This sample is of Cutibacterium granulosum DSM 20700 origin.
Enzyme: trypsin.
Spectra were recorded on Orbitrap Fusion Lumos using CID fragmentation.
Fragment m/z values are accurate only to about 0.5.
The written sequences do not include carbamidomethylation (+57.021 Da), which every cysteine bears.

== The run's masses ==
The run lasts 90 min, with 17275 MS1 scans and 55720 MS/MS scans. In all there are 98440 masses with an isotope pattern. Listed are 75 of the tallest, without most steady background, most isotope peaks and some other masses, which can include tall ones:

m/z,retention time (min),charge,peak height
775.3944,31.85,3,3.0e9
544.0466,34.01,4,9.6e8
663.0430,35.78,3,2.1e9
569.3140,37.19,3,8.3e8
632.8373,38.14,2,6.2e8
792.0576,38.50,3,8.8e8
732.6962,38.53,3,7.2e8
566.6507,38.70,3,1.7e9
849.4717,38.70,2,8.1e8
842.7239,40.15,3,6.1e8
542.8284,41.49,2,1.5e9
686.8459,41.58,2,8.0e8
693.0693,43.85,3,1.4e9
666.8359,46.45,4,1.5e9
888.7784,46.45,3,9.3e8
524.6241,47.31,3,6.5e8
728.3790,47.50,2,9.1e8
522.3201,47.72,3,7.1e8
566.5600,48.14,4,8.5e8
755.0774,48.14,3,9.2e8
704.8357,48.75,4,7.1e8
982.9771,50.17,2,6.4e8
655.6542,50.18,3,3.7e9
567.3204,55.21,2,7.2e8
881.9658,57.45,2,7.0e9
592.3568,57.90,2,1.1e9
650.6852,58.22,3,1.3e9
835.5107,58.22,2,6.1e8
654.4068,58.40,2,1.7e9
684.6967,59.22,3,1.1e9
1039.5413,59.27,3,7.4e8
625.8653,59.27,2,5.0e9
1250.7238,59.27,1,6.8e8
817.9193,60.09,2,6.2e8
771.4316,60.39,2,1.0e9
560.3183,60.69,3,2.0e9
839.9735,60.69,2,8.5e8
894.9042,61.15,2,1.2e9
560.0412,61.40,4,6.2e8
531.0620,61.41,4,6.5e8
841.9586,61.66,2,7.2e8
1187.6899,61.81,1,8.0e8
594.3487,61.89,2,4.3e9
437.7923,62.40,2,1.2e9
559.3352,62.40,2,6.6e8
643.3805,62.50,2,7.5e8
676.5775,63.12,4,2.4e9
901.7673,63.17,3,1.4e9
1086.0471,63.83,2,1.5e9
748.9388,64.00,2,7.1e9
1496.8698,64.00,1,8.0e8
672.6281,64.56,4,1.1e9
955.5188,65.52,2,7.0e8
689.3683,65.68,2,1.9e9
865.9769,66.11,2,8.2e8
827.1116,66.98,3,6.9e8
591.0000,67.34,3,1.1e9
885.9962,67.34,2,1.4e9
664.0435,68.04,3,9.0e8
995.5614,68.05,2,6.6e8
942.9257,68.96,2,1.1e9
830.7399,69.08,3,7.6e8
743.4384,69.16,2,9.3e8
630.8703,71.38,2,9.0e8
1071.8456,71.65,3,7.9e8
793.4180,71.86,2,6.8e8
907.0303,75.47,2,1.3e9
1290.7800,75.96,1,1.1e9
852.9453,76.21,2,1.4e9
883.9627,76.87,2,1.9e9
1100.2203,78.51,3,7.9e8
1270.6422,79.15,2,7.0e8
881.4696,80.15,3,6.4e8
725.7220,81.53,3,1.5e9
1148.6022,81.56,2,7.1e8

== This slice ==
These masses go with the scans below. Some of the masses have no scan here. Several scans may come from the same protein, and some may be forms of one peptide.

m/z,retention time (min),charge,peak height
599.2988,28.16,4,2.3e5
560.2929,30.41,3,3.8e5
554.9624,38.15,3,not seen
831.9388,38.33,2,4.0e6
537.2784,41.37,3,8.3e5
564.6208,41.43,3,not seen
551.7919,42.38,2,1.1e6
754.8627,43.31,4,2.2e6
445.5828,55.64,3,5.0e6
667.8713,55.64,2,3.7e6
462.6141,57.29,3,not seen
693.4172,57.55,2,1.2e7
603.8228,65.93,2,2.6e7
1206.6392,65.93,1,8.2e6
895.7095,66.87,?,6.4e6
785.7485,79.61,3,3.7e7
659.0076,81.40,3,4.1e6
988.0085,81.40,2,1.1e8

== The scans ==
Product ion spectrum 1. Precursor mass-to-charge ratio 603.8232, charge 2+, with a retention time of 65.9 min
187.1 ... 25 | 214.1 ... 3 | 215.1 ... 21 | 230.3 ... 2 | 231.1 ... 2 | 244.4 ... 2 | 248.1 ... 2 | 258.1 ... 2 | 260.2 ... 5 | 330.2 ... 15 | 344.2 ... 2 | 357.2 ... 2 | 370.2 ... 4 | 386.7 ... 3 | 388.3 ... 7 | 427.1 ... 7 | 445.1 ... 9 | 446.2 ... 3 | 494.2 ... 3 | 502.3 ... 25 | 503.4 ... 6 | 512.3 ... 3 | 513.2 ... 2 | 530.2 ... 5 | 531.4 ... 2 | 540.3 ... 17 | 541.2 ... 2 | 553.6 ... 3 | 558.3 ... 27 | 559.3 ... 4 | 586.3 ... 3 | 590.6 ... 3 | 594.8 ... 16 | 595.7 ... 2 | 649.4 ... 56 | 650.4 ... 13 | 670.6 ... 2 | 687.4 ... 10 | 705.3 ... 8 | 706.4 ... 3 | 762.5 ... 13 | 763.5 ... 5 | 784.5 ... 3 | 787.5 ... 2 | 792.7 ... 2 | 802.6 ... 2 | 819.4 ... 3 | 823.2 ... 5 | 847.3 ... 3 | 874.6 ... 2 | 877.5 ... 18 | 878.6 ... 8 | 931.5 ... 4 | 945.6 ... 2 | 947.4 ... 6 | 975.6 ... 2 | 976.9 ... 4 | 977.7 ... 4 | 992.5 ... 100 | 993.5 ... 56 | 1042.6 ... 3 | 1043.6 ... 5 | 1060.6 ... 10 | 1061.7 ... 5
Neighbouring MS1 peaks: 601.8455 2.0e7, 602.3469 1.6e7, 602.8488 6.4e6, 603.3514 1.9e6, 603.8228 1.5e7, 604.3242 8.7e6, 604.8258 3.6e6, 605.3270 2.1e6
Annotated peaks:
y2: 260.2
y3: 388.3
y4: 502.3
y5: 649.4
y6: 762.5
y7: 877.5
y8: 992.5
b2: 215.1
b3: 330.2
b4: 445.1
b5: 558.3
b6: 705.3
b7: 819.4
b8: 947.4
b9: 1060.6
y3-H2O: 370.2
b5-H2O: 540.3
b6-H2O: 687.4
b9-H2O: 1042.6
b9-NH3: 1043.6
a2: 187.1
precursor-H2O²⁺: 594.8
b4 13C: 446.2
y4 13C: 503.4
b5-H2O 13C: 541.2
b5 13C: 559.3
y5 13C: 650.4
b6 13C: 706.4
y6 13C: 763.5
y7 13C: 878.6
y8 13C: 993.5
b9 13C: 1061.7
Proposed sequence: TLDDLFNQLK
Match probability: 0.99

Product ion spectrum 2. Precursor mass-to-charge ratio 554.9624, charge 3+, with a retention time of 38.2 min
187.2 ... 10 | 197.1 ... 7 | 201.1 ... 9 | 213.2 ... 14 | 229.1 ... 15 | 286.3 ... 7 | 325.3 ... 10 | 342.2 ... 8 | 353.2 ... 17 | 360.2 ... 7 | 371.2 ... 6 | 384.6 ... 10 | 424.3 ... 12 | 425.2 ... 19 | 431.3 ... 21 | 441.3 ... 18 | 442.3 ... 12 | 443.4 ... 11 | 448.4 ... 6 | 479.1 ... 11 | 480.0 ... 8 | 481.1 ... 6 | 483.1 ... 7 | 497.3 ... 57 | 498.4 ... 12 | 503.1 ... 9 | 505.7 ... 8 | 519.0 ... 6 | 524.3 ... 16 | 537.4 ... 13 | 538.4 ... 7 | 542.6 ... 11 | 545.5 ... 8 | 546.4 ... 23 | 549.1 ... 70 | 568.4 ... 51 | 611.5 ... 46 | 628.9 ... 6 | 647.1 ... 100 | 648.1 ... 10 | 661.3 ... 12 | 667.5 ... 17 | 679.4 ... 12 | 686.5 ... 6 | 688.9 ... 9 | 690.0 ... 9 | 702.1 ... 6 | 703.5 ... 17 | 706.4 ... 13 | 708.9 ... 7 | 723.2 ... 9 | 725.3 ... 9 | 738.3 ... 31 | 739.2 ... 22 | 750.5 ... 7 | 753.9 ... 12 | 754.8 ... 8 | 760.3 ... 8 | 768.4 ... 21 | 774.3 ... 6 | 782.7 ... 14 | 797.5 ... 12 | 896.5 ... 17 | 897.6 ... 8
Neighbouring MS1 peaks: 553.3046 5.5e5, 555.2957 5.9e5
Annotated peaks:
y11²⁺: 611.5
y12²⁺: 647.1
y13²⁺: 703.5
y14²⁺: 753.9
y15²⁺: 782.7
b4: 371.2
b11²⁺: 546.4
y4-H2O: 497.3
b4-H2O: 353.2
b5-H2O: 424.3
b11-H2O²⁺: 537.4
y9²⁺ or y14³⁺: 503.1
precursor-H2O³⁺: 549.1
y4-H2O 13C: 498.4
Proposed sequence: VGTIAGCMVSDGVIKR
Match probability: 0.99

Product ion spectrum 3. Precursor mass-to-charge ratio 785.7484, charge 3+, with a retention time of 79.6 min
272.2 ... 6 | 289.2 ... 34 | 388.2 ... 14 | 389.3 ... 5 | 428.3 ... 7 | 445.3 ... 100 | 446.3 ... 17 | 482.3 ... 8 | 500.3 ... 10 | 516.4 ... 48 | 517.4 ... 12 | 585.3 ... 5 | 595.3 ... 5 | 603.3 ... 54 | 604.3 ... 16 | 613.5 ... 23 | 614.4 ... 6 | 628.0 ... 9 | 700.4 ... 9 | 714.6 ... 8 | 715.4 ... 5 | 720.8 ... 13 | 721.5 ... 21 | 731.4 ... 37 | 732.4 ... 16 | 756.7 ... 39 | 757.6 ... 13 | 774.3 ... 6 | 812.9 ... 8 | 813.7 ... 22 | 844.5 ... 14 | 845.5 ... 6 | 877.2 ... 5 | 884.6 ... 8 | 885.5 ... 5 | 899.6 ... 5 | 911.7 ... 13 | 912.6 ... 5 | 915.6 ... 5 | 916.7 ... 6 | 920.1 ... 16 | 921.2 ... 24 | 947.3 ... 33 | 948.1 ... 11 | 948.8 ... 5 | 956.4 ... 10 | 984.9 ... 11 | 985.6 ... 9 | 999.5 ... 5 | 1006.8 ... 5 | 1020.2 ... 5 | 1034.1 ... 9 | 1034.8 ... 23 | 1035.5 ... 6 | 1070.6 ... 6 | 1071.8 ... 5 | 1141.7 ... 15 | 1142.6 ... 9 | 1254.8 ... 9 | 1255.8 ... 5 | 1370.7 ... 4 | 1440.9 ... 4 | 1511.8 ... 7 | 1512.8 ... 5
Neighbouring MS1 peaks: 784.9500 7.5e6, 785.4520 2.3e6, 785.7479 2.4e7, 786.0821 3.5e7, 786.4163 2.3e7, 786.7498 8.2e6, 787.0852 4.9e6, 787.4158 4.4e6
Annotated peaks: none
Proposed sequence: no peptide assigned

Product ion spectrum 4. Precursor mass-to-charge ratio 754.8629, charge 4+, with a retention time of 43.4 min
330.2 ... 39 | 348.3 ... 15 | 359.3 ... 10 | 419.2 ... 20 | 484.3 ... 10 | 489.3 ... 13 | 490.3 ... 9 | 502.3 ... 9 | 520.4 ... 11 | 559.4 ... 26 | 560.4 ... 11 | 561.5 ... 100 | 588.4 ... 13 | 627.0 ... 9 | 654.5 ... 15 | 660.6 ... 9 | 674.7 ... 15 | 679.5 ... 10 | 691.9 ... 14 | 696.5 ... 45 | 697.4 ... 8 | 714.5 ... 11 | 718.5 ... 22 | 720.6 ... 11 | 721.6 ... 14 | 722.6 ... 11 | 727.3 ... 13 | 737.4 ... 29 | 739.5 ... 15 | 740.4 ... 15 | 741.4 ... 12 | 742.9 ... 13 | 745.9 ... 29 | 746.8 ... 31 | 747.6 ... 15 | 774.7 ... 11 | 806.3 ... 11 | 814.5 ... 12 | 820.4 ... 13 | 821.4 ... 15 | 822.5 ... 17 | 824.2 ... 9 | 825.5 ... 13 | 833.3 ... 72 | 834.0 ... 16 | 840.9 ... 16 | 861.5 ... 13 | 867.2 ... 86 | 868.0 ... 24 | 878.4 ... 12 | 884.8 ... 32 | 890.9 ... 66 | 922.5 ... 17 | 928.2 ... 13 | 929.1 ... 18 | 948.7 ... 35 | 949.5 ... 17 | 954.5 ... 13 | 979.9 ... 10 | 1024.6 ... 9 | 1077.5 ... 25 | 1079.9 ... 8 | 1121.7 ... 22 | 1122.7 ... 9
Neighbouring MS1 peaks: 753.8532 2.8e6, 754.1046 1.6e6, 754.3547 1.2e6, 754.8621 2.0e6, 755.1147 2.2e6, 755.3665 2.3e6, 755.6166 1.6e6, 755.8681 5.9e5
Annotated peaks:
y3: 359.3
y5: 559.4
y6: 696.5
y7: 825.5
y9: 1024.6
y10: 1121.7
y10²⁺: 561.5
y12²⁺: 654.5
y23³⁺: 833.3
y24³⁺: 867.2
y25³⁺: 890.9
b3: 348.3
b4: 419.2
b5: 520.4
b18²⁺: 948.7
b3-H2O: 330.2
b5-H2O: 502.3
y5 13C: 560.4
y6 13C: 697.4
y10 13C: 1122.7
Proposed sequence: FSLATGNVSWHHDAADGEPAQEHSIALR
Match probability: 0.99

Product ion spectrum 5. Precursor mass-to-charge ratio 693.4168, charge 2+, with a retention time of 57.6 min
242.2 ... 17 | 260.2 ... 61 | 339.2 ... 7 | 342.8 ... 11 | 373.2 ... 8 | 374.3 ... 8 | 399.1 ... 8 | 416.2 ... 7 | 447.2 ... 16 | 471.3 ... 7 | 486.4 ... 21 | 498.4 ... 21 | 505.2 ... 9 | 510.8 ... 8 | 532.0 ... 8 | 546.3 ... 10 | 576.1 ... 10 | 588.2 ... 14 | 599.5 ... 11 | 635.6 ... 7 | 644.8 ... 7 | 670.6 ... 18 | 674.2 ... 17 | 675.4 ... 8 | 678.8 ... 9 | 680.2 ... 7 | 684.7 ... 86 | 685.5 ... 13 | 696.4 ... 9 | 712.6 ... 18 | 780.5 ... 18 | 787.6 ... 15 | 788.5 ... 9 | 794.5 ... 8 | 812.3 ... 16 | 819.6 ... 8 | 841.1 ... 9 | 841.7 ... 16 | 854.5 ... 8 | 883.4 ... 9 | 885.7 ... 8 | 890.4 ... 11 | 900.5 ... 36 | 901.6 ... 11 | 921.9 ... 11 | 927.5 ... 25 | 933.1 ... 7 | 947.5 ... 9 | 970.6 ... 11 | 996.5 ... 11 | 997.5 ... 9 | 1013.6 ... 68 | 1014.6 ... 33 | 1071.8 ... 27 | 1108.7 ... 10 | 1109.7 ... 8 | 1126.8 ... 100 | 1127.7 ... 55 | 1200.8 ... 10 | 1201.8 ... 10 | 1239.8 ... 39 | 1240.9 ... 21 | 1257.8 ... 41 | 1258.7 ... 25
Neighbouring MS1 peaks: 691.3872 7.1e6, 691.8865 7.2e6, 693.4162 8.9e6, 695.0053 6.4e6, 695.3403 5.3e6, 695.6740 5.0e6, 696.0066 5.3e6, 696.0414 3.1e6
Annotated peaks:
y2: 260.2
y4: 486.4
y5: 599.5
y6: 712.6
y7: 841.7
y8: 970.6
y9: 1071.8
y10: 1200.8
y11: 1257.8
b4: 416.2
b7: 787.6
b8: 900.5
b9: 1013.6
b10: 1126.8
b11: 1239.8
b4-NH3: 399.1
b10-H2O: 1108.7
precursor-H2O²⁺: 684.7
b7 13C: 788.5
b8 13C: 901.6
b9 13C: 1014.6
b10 13C: 1127.7
b11 13C: 1240.9
y11 13C: 1258.7
Proposed sequence: KGETEELLLILK
Match probability: 0.99

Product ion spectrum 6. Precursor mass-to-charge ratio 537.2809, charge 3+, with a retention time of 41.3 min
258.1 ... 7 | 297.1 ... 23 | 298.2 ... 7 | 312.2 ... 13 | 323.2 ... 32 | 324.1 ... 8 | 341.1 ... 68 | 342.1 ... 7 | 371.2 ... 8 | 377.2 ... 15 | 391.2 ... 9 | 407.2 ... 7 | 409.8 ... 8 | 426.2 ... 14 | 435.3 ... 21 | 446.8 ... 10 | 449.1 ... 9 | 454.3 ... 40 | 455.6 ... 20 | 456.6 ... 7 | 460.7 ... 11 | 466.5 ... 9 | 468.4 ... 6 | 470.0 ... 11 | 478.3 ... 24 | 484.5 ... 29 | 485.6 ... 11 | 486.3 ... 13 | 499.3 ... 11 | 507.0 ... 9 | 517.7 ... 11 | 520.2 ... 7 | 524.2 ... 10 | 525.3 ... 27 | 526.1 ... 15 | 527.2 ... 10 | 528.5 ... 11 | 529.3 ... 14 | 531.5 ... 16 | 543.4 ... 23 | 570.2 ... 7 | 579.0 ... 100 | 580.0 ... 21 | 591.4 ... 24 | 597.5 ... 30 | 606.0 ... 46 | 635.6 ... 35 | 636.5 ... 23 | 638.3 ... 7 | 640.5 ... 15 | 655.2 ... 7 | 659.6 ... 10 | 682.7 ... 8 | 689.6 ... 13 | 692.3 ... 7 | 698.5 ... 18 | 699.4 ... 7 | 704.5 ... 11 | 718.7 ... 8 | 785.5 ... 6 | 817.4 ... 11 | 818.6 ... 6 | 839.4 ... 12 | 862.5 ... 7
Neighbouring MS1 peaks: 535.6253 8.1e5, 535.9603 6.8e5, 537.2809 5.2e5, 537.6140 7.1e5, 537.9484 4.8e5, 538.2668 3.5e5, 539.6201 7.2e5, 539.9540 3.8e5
Annotated peaks:
y2: 312.2
y3: 449.1
y9²⁺: 543.4
y10²⁺: 579.0
y11²⁺: 635.6
b3: 341.1
b4: 454.3
b5: 525.3
b6: 640.5
b7²⁺: 377.2
b13²⁺: 718.7
b3-H2O: 323.2
precursor-H2O³⁺: 531.5
Proposed sequence: [Gln->pyro-Glu]-QTQLADLASHLHHR
Match probability: 0.80

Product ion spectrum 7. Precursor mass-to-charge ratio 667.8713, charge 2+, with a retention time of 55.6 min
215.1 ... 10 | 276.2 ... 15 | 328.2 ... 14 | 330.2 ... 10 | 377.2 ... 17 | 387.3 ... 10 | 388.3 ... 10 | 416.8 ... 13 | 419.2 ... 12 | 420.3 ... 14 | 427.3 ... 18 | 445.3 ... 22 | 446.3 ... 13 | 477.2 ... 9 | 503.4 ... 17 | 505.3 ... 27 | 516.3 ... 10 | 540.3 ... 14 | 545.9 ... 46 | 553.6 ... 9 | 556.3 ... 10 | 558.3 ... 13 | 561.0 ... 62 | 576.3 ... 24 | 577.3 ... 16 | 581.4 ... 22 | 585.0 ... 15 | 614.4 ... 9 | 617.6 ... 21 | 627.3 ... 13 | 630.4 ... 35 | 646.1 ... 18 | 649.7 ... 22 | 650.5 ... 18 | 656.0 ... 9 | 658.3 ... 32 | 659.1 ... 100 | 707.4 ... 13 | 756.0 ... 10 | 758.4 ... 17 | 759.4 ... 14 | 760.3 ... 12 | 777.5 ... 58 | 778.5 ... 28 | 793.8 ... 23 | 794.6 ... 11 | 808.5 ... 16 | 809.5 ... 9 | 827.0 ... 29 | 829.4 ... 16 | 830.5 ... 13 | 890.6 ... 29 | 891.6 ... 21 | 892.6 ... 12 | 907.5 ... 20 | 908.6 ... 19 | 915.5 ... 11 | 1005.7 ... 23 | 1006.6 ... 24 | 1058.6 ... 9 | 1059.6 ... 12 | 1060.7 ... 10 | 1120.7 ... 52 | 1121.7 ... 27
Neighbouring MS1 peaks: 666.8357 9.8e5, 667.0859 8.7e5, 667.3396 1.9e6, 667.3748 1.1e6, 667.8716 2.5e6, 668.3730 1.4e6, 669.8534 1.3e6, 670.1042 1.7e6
Relative to scan 1, the neutral mass is about 128.10 Da heavier. Shared peaks include that scan's b2, b3, b4 and b5. Moved by the same mass: scan 1's y2 to 388.3 (y3 here), y3 to 516.3 (y4 here), y4 to 630.4 (y5 here), y5 to 777.5 (y6 here), y6 to 890.6 (y7 here).
Annotated peaks:
y3: 388.3
y4: 516.3
y5: 630.4
y6: 777.5
y7: 890.6
y8: 1005.7
y8²⁺: 503.4
y9: 1120.7
y9²⁺: 561.0
y10²⁺: 617.6
b2: 215.1
b3: 330.2
b4: 445.3
b5: 558.3
b4-H2O: 427.3
b5-H2O: 540.3
precursor-H2O²⁺: 659.1
y6 13C: 778.5
y7 13C: 891.6
y9 13C: 1121.7
Proposed sequence: TLDDLFNQLKK
Match probability: 0.99

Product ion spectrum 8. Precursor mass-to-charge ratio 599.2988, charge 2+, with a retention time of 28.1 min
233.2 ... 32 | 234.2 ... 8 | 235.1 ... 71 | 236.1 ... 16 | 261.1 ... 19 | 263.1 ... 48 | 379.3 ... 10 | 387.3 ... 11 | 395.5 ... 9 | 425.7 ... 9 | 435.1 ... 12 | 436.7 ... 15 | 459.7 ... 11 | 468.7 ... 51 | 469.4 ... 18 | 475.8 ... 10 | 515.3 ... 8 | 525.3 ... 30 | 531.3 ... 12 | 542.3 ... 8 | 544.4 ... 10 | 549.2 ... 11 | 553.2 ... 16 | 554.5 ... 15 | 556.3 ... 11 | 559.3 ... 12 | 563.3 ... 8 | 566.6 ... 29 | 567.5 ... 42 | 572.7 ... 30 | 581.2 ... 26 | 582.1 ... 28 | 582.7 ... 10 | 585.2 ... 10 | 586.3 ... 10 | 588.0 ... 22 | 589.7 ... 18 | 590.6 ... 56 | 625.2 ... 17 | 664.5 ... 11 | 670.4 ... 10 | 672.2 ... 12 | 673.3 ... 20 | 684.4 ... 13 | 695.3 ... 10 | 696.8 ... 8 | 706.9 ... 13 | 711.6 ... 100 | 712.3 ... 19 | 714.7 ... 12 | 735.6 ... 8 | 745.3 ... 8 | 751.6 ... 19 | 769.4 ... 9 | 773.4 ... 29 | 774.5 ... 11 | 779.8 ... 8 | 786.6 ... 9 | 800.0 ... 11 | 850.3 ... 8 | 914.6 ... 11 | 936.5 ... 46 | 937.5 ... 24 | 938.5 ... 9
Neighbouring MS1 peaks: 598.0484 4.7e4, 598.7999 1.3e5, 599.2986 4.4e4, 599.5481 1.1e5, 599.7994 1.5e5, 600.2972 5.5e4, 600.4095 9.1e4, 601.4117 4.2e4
Annotated peaks: none
Proposed sequence: none found

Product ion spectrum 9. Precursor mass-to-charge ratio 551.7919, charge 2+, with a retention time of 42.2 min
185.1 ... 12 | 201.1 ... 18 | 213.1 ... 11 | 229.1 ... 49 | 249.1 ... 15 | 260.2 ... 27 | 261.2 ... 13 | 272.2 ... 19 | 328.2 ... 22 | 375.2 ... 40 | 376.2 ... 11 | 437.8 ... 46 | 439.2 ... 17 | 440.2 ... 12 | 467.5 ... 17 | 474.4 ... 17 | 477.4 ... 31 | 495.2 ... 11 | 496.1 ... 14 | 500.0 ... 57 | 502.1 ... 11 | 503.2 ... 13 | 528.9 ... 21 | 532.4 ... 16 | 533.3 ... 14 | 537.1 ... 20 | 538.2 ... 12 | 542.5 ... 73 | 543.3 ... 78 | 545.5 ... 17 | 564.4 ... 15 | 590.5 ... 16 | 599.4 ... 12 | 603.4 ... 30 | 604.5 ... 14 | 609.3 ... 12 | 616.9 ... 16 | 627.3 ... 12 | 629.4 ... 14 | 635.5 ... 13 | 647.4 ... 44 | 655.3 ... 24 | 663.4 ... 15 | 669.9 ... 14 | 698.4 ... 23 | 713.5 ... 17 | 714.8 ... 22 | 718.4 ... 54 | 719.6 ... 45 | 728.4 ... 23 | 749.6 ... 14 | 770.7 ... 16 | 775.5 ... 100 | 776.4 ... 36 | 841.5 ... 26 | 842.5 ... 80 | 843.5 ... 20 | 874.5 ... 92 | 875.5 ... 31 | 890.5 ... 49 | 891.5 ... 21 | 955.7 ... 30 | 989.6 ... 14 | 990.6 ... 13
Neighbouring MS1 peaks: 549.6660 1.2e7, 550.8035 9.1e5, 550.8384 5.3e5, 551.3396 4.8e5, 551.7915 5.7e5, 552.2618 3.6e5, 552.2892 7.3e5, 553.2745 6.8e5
Annotated peaks:
y3: 375.2
y4: 474.4
y5: 603.4
y6: 718.4
y7: 775.5
y8: 874.5
y8²⁺: 437.8
y9: 989.6
b2: 229.1
b3: 328.2
b6: 629.4
b7: 728.4
a2: 201.1
precursor-H2O²⁺: 542.5
y3 13C: 376.2
y5 13C: 604.5
y7 13C: 776.4
y8 13C: 875.5
Proposed sequence: IDVGDEVSLR
Match probability: 0.99

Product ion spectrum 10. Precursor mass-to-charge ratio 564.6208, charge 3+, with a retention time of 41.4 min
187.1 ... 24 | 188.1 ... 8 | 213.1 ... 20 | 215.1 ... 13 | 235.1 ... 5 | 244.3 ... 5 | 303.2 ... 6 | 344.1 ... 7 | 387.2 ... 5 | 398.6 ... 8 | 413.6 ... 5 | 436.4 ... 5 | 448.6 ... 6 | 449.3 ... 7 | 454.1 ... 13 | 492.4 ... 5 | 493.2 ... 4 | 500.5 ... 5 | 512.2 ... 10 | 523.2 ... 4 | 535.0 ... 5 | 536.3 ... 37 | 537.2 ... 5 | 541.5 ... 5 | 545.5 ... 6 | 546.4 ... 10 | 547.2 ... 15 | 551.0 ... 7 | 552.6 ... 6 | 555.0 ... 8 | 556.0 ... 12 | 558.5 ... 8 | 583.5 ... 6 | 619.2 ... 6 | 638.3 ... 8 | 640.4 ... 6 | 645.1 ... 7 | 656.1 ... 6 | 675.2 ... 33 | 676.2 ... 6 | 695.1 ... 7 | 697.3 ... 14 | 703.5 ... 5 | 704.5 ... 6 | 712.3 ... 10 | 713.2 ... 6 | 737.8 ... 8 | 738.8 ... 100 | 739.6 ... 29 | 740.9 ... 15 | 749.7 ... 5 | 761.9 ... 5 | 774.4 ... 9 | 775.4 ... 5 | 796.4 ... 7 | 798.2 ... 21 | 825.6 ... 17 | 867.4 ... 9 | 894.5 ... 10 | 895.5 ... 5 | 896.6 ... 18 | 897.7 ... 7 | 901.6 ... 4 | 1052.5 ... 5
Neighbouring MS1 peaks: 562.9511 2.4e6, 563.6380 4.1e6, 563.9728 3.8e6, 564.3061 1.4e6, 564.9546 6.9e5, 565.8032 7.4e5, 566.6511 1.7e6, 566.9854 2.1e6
Annotated peaks:
y6: 712.3
y7: 825.6
y8: 896.6
y10: 1052.5
y13²⁺: 675.2
y15²⁺: 798.2
b2: 213.1
b3: 344.1
b6: 640.4
b7: 697.3
b8: 796.4
b8²⁺: 398.6
b9: 867.4
b11-H2O²⁺: 546.4
b5 or y4: 512.2
y6 13C: 713.2
y8 13C: 897.7
Proposed sequence: PDMPAQGVAIEAHLDK
Match probability: 0.99

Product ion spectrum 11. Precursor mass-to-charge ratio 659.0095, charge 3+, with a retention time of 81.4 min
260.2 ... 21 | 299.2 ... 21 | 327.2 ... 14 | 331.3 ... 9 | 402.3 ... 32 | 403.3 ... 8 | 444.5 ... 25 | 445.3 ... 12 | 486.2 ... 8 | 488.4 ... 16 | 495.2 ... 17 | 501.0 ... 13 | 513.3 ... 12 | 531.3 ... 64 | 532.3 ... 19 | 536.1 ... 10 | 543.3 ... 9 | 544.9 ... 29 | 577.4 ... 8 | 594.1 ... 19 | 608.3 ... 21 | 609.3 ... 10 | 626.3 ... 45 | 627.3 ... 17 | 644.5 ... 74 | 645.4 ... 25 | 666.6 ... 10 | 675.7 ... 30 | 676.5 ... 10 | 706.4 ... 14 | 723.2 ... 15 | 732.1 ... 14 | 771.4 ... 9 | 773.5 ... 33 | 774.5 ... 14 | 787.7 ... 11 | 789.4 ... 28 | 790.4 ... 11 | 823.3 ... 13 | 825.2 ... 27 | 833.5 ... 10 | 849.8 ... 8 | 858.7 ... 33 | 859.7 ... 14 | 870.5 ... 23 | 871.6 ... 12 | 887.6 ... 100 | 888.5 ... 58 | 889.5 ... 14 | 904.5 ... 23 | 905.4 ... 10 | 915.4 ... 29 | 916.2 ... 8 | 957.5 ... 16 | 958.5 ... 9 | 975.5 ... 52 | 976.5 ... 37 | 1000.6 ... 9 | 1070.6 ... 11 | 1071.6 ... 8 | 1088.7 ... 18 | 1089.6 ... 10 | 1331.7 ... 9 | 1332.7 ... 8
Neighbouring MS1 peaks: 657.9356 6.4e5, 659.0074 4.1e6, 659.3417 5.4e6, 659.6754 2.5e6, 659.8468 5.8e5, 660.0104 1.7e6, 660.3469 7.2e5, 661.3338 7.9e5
Annotated peaks:
y2: 260.2
y3: 331.3
y4: 402.3
y5: 531.3
y6: 644.5
y7: 773.5
y8: 887.6
y8²⁺: 444.5
y9: 1000.6
y9²⁺: 501.0
y11²⁺: 594.1
y12²⁺: 675.7
y13²⁺: 732.1
y15²⁺: 825.2
b2: 327.2
b4: 513.3
b5: 626.3
b6: 789.4
b7: 904.5
b8: 975.5
b8²⁺: 488.4
b9: 1088.7
b9²⁺: 544.9
b13²⁺: 787.7
b14²⁺: 823.3
b15²⁺: 858.7
y8-NH3: 870.5
b4-H2O: 495.2
b5-H2O: 608.3
b6-H2O: 771.4
b8-H2O: 957.5
b9-H2O: 1070.6
a2: 299.2
b11²⁺ or y12-H2O²⁺: 666.6
b11 or y12-H2O: 1331.7
y4 13C: 403.3
y5 13C: 532.3
b5-H2O 13C: 609.3
b5 13C: 627.3
y6 13C: 645.4
y7 13C: 774.5
b6 13C: 790.4
y8-NH3 13C: 871.6
y8 13C: 888.5
b7 13C: 905.4
b8-H2O 13C: 958.5
b8 13C: 976.5
b9 13C: 1089.6
Proposed sequence: YYSVIYDAINEIEAALK
Match probability: 0.99

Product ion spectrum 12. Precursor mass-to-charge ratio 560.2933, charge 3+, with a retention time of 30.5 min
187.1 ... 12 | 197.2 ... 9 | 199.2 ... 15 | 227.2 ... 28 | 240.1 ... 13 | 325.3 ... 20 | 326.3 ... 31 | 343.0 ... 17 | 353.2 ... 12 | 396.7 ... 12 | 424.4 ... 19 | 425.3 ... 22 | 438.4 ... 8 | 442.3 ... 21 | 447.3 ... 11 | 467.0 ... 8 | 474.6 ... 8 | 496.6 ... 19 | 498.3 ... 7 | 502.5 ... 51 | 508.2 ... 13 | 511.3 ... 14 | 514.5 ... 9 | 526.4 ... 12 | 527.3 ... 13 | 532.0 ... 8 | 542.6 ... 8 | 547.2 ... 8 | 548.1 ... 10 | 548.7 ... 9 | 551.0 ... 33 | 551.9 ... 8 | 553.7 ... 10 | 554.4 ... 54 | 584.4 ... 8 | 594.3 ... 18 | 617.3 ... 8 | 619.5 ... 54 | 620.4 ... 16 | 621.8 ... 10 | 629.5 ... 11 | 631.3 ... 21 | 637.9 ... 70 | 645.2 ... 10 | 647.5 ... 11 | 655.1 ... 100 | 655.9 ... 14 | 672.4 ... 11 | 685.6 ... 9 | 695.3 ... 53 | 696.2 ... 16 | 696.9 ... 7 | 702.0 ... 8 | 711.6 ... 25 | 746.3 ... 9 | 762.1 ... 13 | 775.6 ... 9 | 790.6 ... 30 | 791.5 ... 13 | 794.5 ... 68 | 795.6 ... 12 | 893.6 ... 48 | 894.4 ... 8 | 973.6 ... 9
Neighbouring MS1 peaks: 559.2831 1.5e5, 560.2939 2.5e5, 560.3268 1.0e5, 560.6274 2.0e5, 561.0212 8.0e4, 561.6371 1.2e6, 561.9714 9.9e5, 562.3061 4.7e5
Compared with scan 2, this peptide measures about 15.99 Da heavier. Moved by the same mass, divided by the ion's charge: that scan's y11²⁺ to 619.5, y12²⁺ to 655.1, y13²⁺ to 711.6, y14²⁺ to 762.1, y15²⁺ to 790.6.
Annotated peaks:
y11²⁺: 619.5
y12²⁺: 655.1
y13²⁺: 711.6
y14²⁺: 762.1
y15²⁺: 790.6
b5: 442.3
y4-NH3: 498.3
b3-H2O: 240.1
b4-H2O: 353.2
Proposed sequence: VGTIAGCM[Oxidation]VSDGVIKR
Match probability: 0.90

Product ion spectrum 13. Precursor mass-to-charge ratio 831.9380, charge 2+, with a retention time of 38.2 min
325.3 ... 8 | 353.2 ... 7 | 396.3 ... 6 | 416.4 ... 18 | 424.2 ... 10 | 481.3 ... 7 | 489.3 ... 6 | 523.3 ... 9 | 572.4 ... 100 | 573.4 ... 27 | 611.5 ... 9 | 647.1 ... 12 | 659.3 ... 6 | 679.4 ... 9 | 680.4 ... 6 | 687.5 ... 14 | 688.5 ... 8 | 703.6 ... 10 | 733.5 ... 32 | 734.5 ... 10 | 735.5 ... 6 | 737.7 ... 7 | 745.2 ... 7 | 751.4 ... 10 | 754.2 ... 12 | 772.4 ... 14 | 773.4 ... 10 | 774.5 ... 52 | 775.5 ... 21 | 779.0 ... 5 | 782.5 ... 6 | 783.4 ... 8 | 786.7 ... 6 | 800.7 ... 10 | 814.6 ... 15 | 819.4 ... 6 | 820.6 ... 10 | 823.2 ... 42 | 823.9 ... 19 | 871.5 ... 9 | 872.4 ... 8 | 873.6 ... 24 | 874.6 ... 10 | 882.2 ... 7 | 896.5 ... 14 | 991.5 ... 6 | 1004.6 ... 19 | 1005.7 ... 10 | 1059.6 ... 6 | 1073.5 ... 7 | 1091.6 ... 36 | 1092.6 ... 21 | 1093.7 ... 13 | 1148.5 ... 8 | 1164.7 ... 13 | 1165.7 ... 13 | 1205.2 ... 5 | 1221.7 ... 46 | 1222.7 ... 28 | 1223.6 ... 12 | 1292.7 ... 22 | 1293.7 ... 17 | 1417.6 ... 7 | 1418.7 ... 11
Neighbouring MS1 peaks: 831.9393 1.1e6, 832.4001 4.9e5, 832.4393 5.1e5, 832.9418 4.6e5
Same neutral mass as scan 2, at another charge and at about the same time. Recurring here: scan 2's y11²⁺, y12²⁺, y13²⁺, y14²⁺ and y15²⁺.
Annotated peaks:
y3: 416.4
y5: 572.4
y6: 687.5
y7: 774.5
y8: 873.6
y9: 1004.6
y10: 1164.7
y11: 1221.7
y11²⁺: 611.5
y12: 1292.7
y12²⁺: 647.1
y13²⁺: 703.6
y14²⁺: 754.2
y15²⁺: 782.5
b7: 659.3
b11: 1091.6
b12: 1148.5
b4-H2O: 353.2
b5-H2O: 424.2
b6-H2O: 481.3
b8-H2O: 772.4
b9-H2O: 871.5
b11-H2O: 1073.5
precursor-H2O²⁺: 823.2
y5 13C: 573.4
y6 13C: 688.5
y7 13C: 775.5
y8 13C: 874.6
y9 13C: 1005.7
b11 13C: 1092.6
y11 13C: 1222.7
y12 13C: 1293.7
Proposed sequence: VGTIAGCMVSDGVIKR
Match probability: 0.99

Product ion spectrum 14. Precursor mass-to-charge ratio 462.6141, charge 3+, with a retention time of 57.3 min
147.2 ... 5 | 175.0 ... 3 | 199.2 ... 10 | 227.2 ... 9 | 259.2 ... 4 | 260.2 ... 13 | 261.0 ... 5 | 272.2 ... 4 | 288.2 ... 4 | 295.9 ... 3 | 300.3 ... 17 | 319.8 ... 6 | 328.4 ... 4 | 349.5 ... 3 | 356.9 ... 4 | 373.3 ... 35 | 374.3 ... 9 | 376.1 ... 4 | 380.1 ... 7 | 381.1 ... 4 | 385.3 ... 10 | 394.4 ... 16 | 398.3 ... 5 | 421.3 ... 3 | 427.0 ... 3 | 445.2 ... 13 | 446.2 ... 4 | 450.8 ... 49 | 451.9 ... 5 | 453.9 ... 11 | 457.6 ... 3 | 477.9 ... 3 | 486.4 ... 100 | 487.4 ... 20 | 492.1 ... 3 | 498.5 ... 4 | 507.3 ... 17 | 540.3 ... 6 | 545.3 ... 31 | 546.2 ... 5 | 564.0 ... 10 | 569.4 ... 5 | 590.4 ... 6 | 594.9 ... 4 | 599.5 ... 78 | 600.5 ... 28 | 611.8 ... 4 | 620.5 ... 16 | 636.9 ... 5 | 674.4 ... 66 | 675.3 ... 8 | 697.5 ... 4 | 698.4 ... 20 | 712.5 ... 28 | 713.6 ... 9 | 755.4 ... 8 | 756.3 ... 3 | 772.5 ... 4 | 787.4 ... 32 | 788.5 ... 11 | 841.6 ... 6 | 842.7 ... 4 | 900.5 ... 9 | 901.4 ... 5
The same neutral mass as scan 5, in a different charge state and at about the same time. Recurring here: scan 5's b7, b8, y2, y4, y5, y6 and y7.
Annotated peaks:
y1: 147.2
y2: 260.2
y3: 373.3
y4: 486.4
y5: 599.5
y5²⁺: 300.3
y6: 712.5
y6²⁺: 356.9
y7: 841.6
y7²⁺: 421.3
b5: 545.3
b6: 674.4
b7: 787.4
b7²⁺: 394.4
b8: 900.5
b8²⁺: 450.8
b9²⁺: 507.3
b10²⁺: 564.0
b4-H2O: 398.3
b7-H2O²⁺: 385.3
b11²⁺ or y11-H2O²⁺: 620.5
y3 13C: 374.3
y4 13C: 487.4
b5 13C: 546.2
y5 13C: 600.5
b6 13C: 675.3
y6 13C: 713.6
b7 13C: 788.5
y7 13C: 842.7
b8 13C: 901.4
Proposed sequence: KGETEELLLILK
Match probability: 0.99

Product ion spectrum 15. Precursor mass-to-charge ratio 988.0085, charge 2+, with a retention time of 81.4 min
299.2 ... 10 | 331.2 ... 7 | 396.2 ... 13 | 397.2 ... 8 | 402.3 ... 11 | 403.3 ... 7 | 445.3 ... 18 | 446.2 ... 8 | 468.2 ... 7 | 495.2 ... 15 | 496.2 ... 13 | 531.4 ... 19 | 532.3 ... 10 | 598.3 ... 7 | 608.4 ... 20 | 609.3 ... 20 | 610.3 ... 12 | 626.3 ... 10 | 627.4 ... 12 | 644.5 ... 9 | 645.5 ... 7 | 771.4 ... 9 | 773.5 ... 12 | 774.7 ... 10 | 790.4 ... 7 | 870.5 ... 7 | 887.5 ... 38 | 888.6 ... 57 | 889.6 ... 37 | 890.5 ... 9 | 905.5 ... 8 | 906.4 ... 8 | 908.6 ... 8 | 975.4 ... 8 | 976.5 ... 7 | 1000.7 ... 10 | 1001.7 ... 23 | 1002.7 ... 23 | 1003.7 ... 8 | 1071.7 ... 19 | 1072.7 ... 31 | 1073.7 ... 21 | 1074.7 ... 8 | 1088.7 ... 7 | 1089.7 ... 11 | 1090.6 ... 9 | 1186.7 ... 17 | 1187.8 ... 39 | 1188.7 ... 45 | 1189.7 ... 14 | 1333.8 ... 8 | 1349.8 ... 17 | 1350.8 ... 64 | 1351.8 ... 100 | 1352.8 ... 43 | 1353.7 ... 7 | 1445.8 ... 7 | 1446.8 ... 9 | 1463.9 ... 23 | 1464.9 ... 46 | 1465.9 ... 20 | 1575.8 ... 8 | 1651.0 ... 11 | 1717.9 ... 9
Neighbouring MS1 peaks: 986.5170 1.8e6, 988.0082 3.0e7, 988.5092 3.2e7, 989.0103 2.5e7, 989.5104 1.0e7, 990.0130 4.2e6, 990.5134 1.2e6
The same neutral mass as scan 11, at another charge and at about the same time. The peaks in common include that scan's b9, y3, y4, y5, y6, y7, y8 and y9.
Annotated peaks:
y3: 331.2
y4: 402.3
y5: 531.4
y6: 644.5
y7: 773.5
y8: 887.5
y9: 1000.7
y10: 1071.7
y11: 1186.7
y12: 1349.8
b5: 626.3
b8: 975.4
b9: 1088.7
y6-NH3: 627.4
y8-NH3: 870.5
y13-NH3: 1445.8
b3-H2O: 396.2
b4-H2O: 495.2
b5-H2O: 608.4
b5-NH3: 609.3
b6-H2O: 771.4
a2: 299.2
a5: 598.3
Proposed sequence: YYSVIYDAINEIEAALK
Match probability: 0.99

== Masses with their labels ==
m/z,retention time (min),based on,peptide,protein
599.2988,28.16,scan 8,unassigned,-
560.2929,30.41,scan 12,VGTIAGCM[Oxidation]VSDGVIKR,infB
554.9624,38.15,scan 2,VGTIAGCMVSDGVIKR,infB
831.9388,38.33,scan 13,VGTIAGCMVSDGVIKR,infB
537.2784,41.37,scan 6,[Gln->pyro-Glu]-QTQLADLASHLHHR (uncertain),"PPi-type phosphoenolpyruvate carboxykinase lobe 2 domain-containing protein (A0A9X5LUK9), if the peptide is right"
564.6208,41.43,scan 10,PDMPAQGVAIEAHLDK,infB
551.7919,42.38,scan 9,IDVGDEVSLR,infB
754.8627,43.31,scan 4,FSLATGNVSWHHDAADGEPAQEHSIALR,PPi-type phosphoenolpyruvate carboxykinase lobe 2 domain-containing protein (A0A9X5LUK9)
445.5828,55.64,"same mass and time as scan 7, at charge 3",TLDDLFNQLKK,infB
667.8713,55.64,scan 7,TLDDLFNQLKK,infB
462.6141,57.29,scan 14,KGETEELLLILK,infB
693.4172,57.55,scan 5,KGETEELLLILK,infB
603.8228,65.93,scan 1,TLDDLFNQLK,infB
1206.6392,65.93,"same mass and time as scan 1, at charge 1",TLDDLFNQLK,infB
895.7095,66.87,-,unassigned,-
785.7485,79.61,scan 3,unassigned,-
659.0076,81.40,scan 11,YYSVIYDAINEIEAALK,infB
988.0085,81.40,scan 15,YYSVIYDAINEIEAALK,infB

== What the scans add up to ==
- Scans 1, 2, 5, 7, 9, 10, 11, 12, 13, 14 and 15: 7 peptides of Translation initiation factor IF-2 (infB, U1F7V0). These scans cover residues 669-684, 782-803, 820-829, 877-893 and 919-934 of its 998 residues.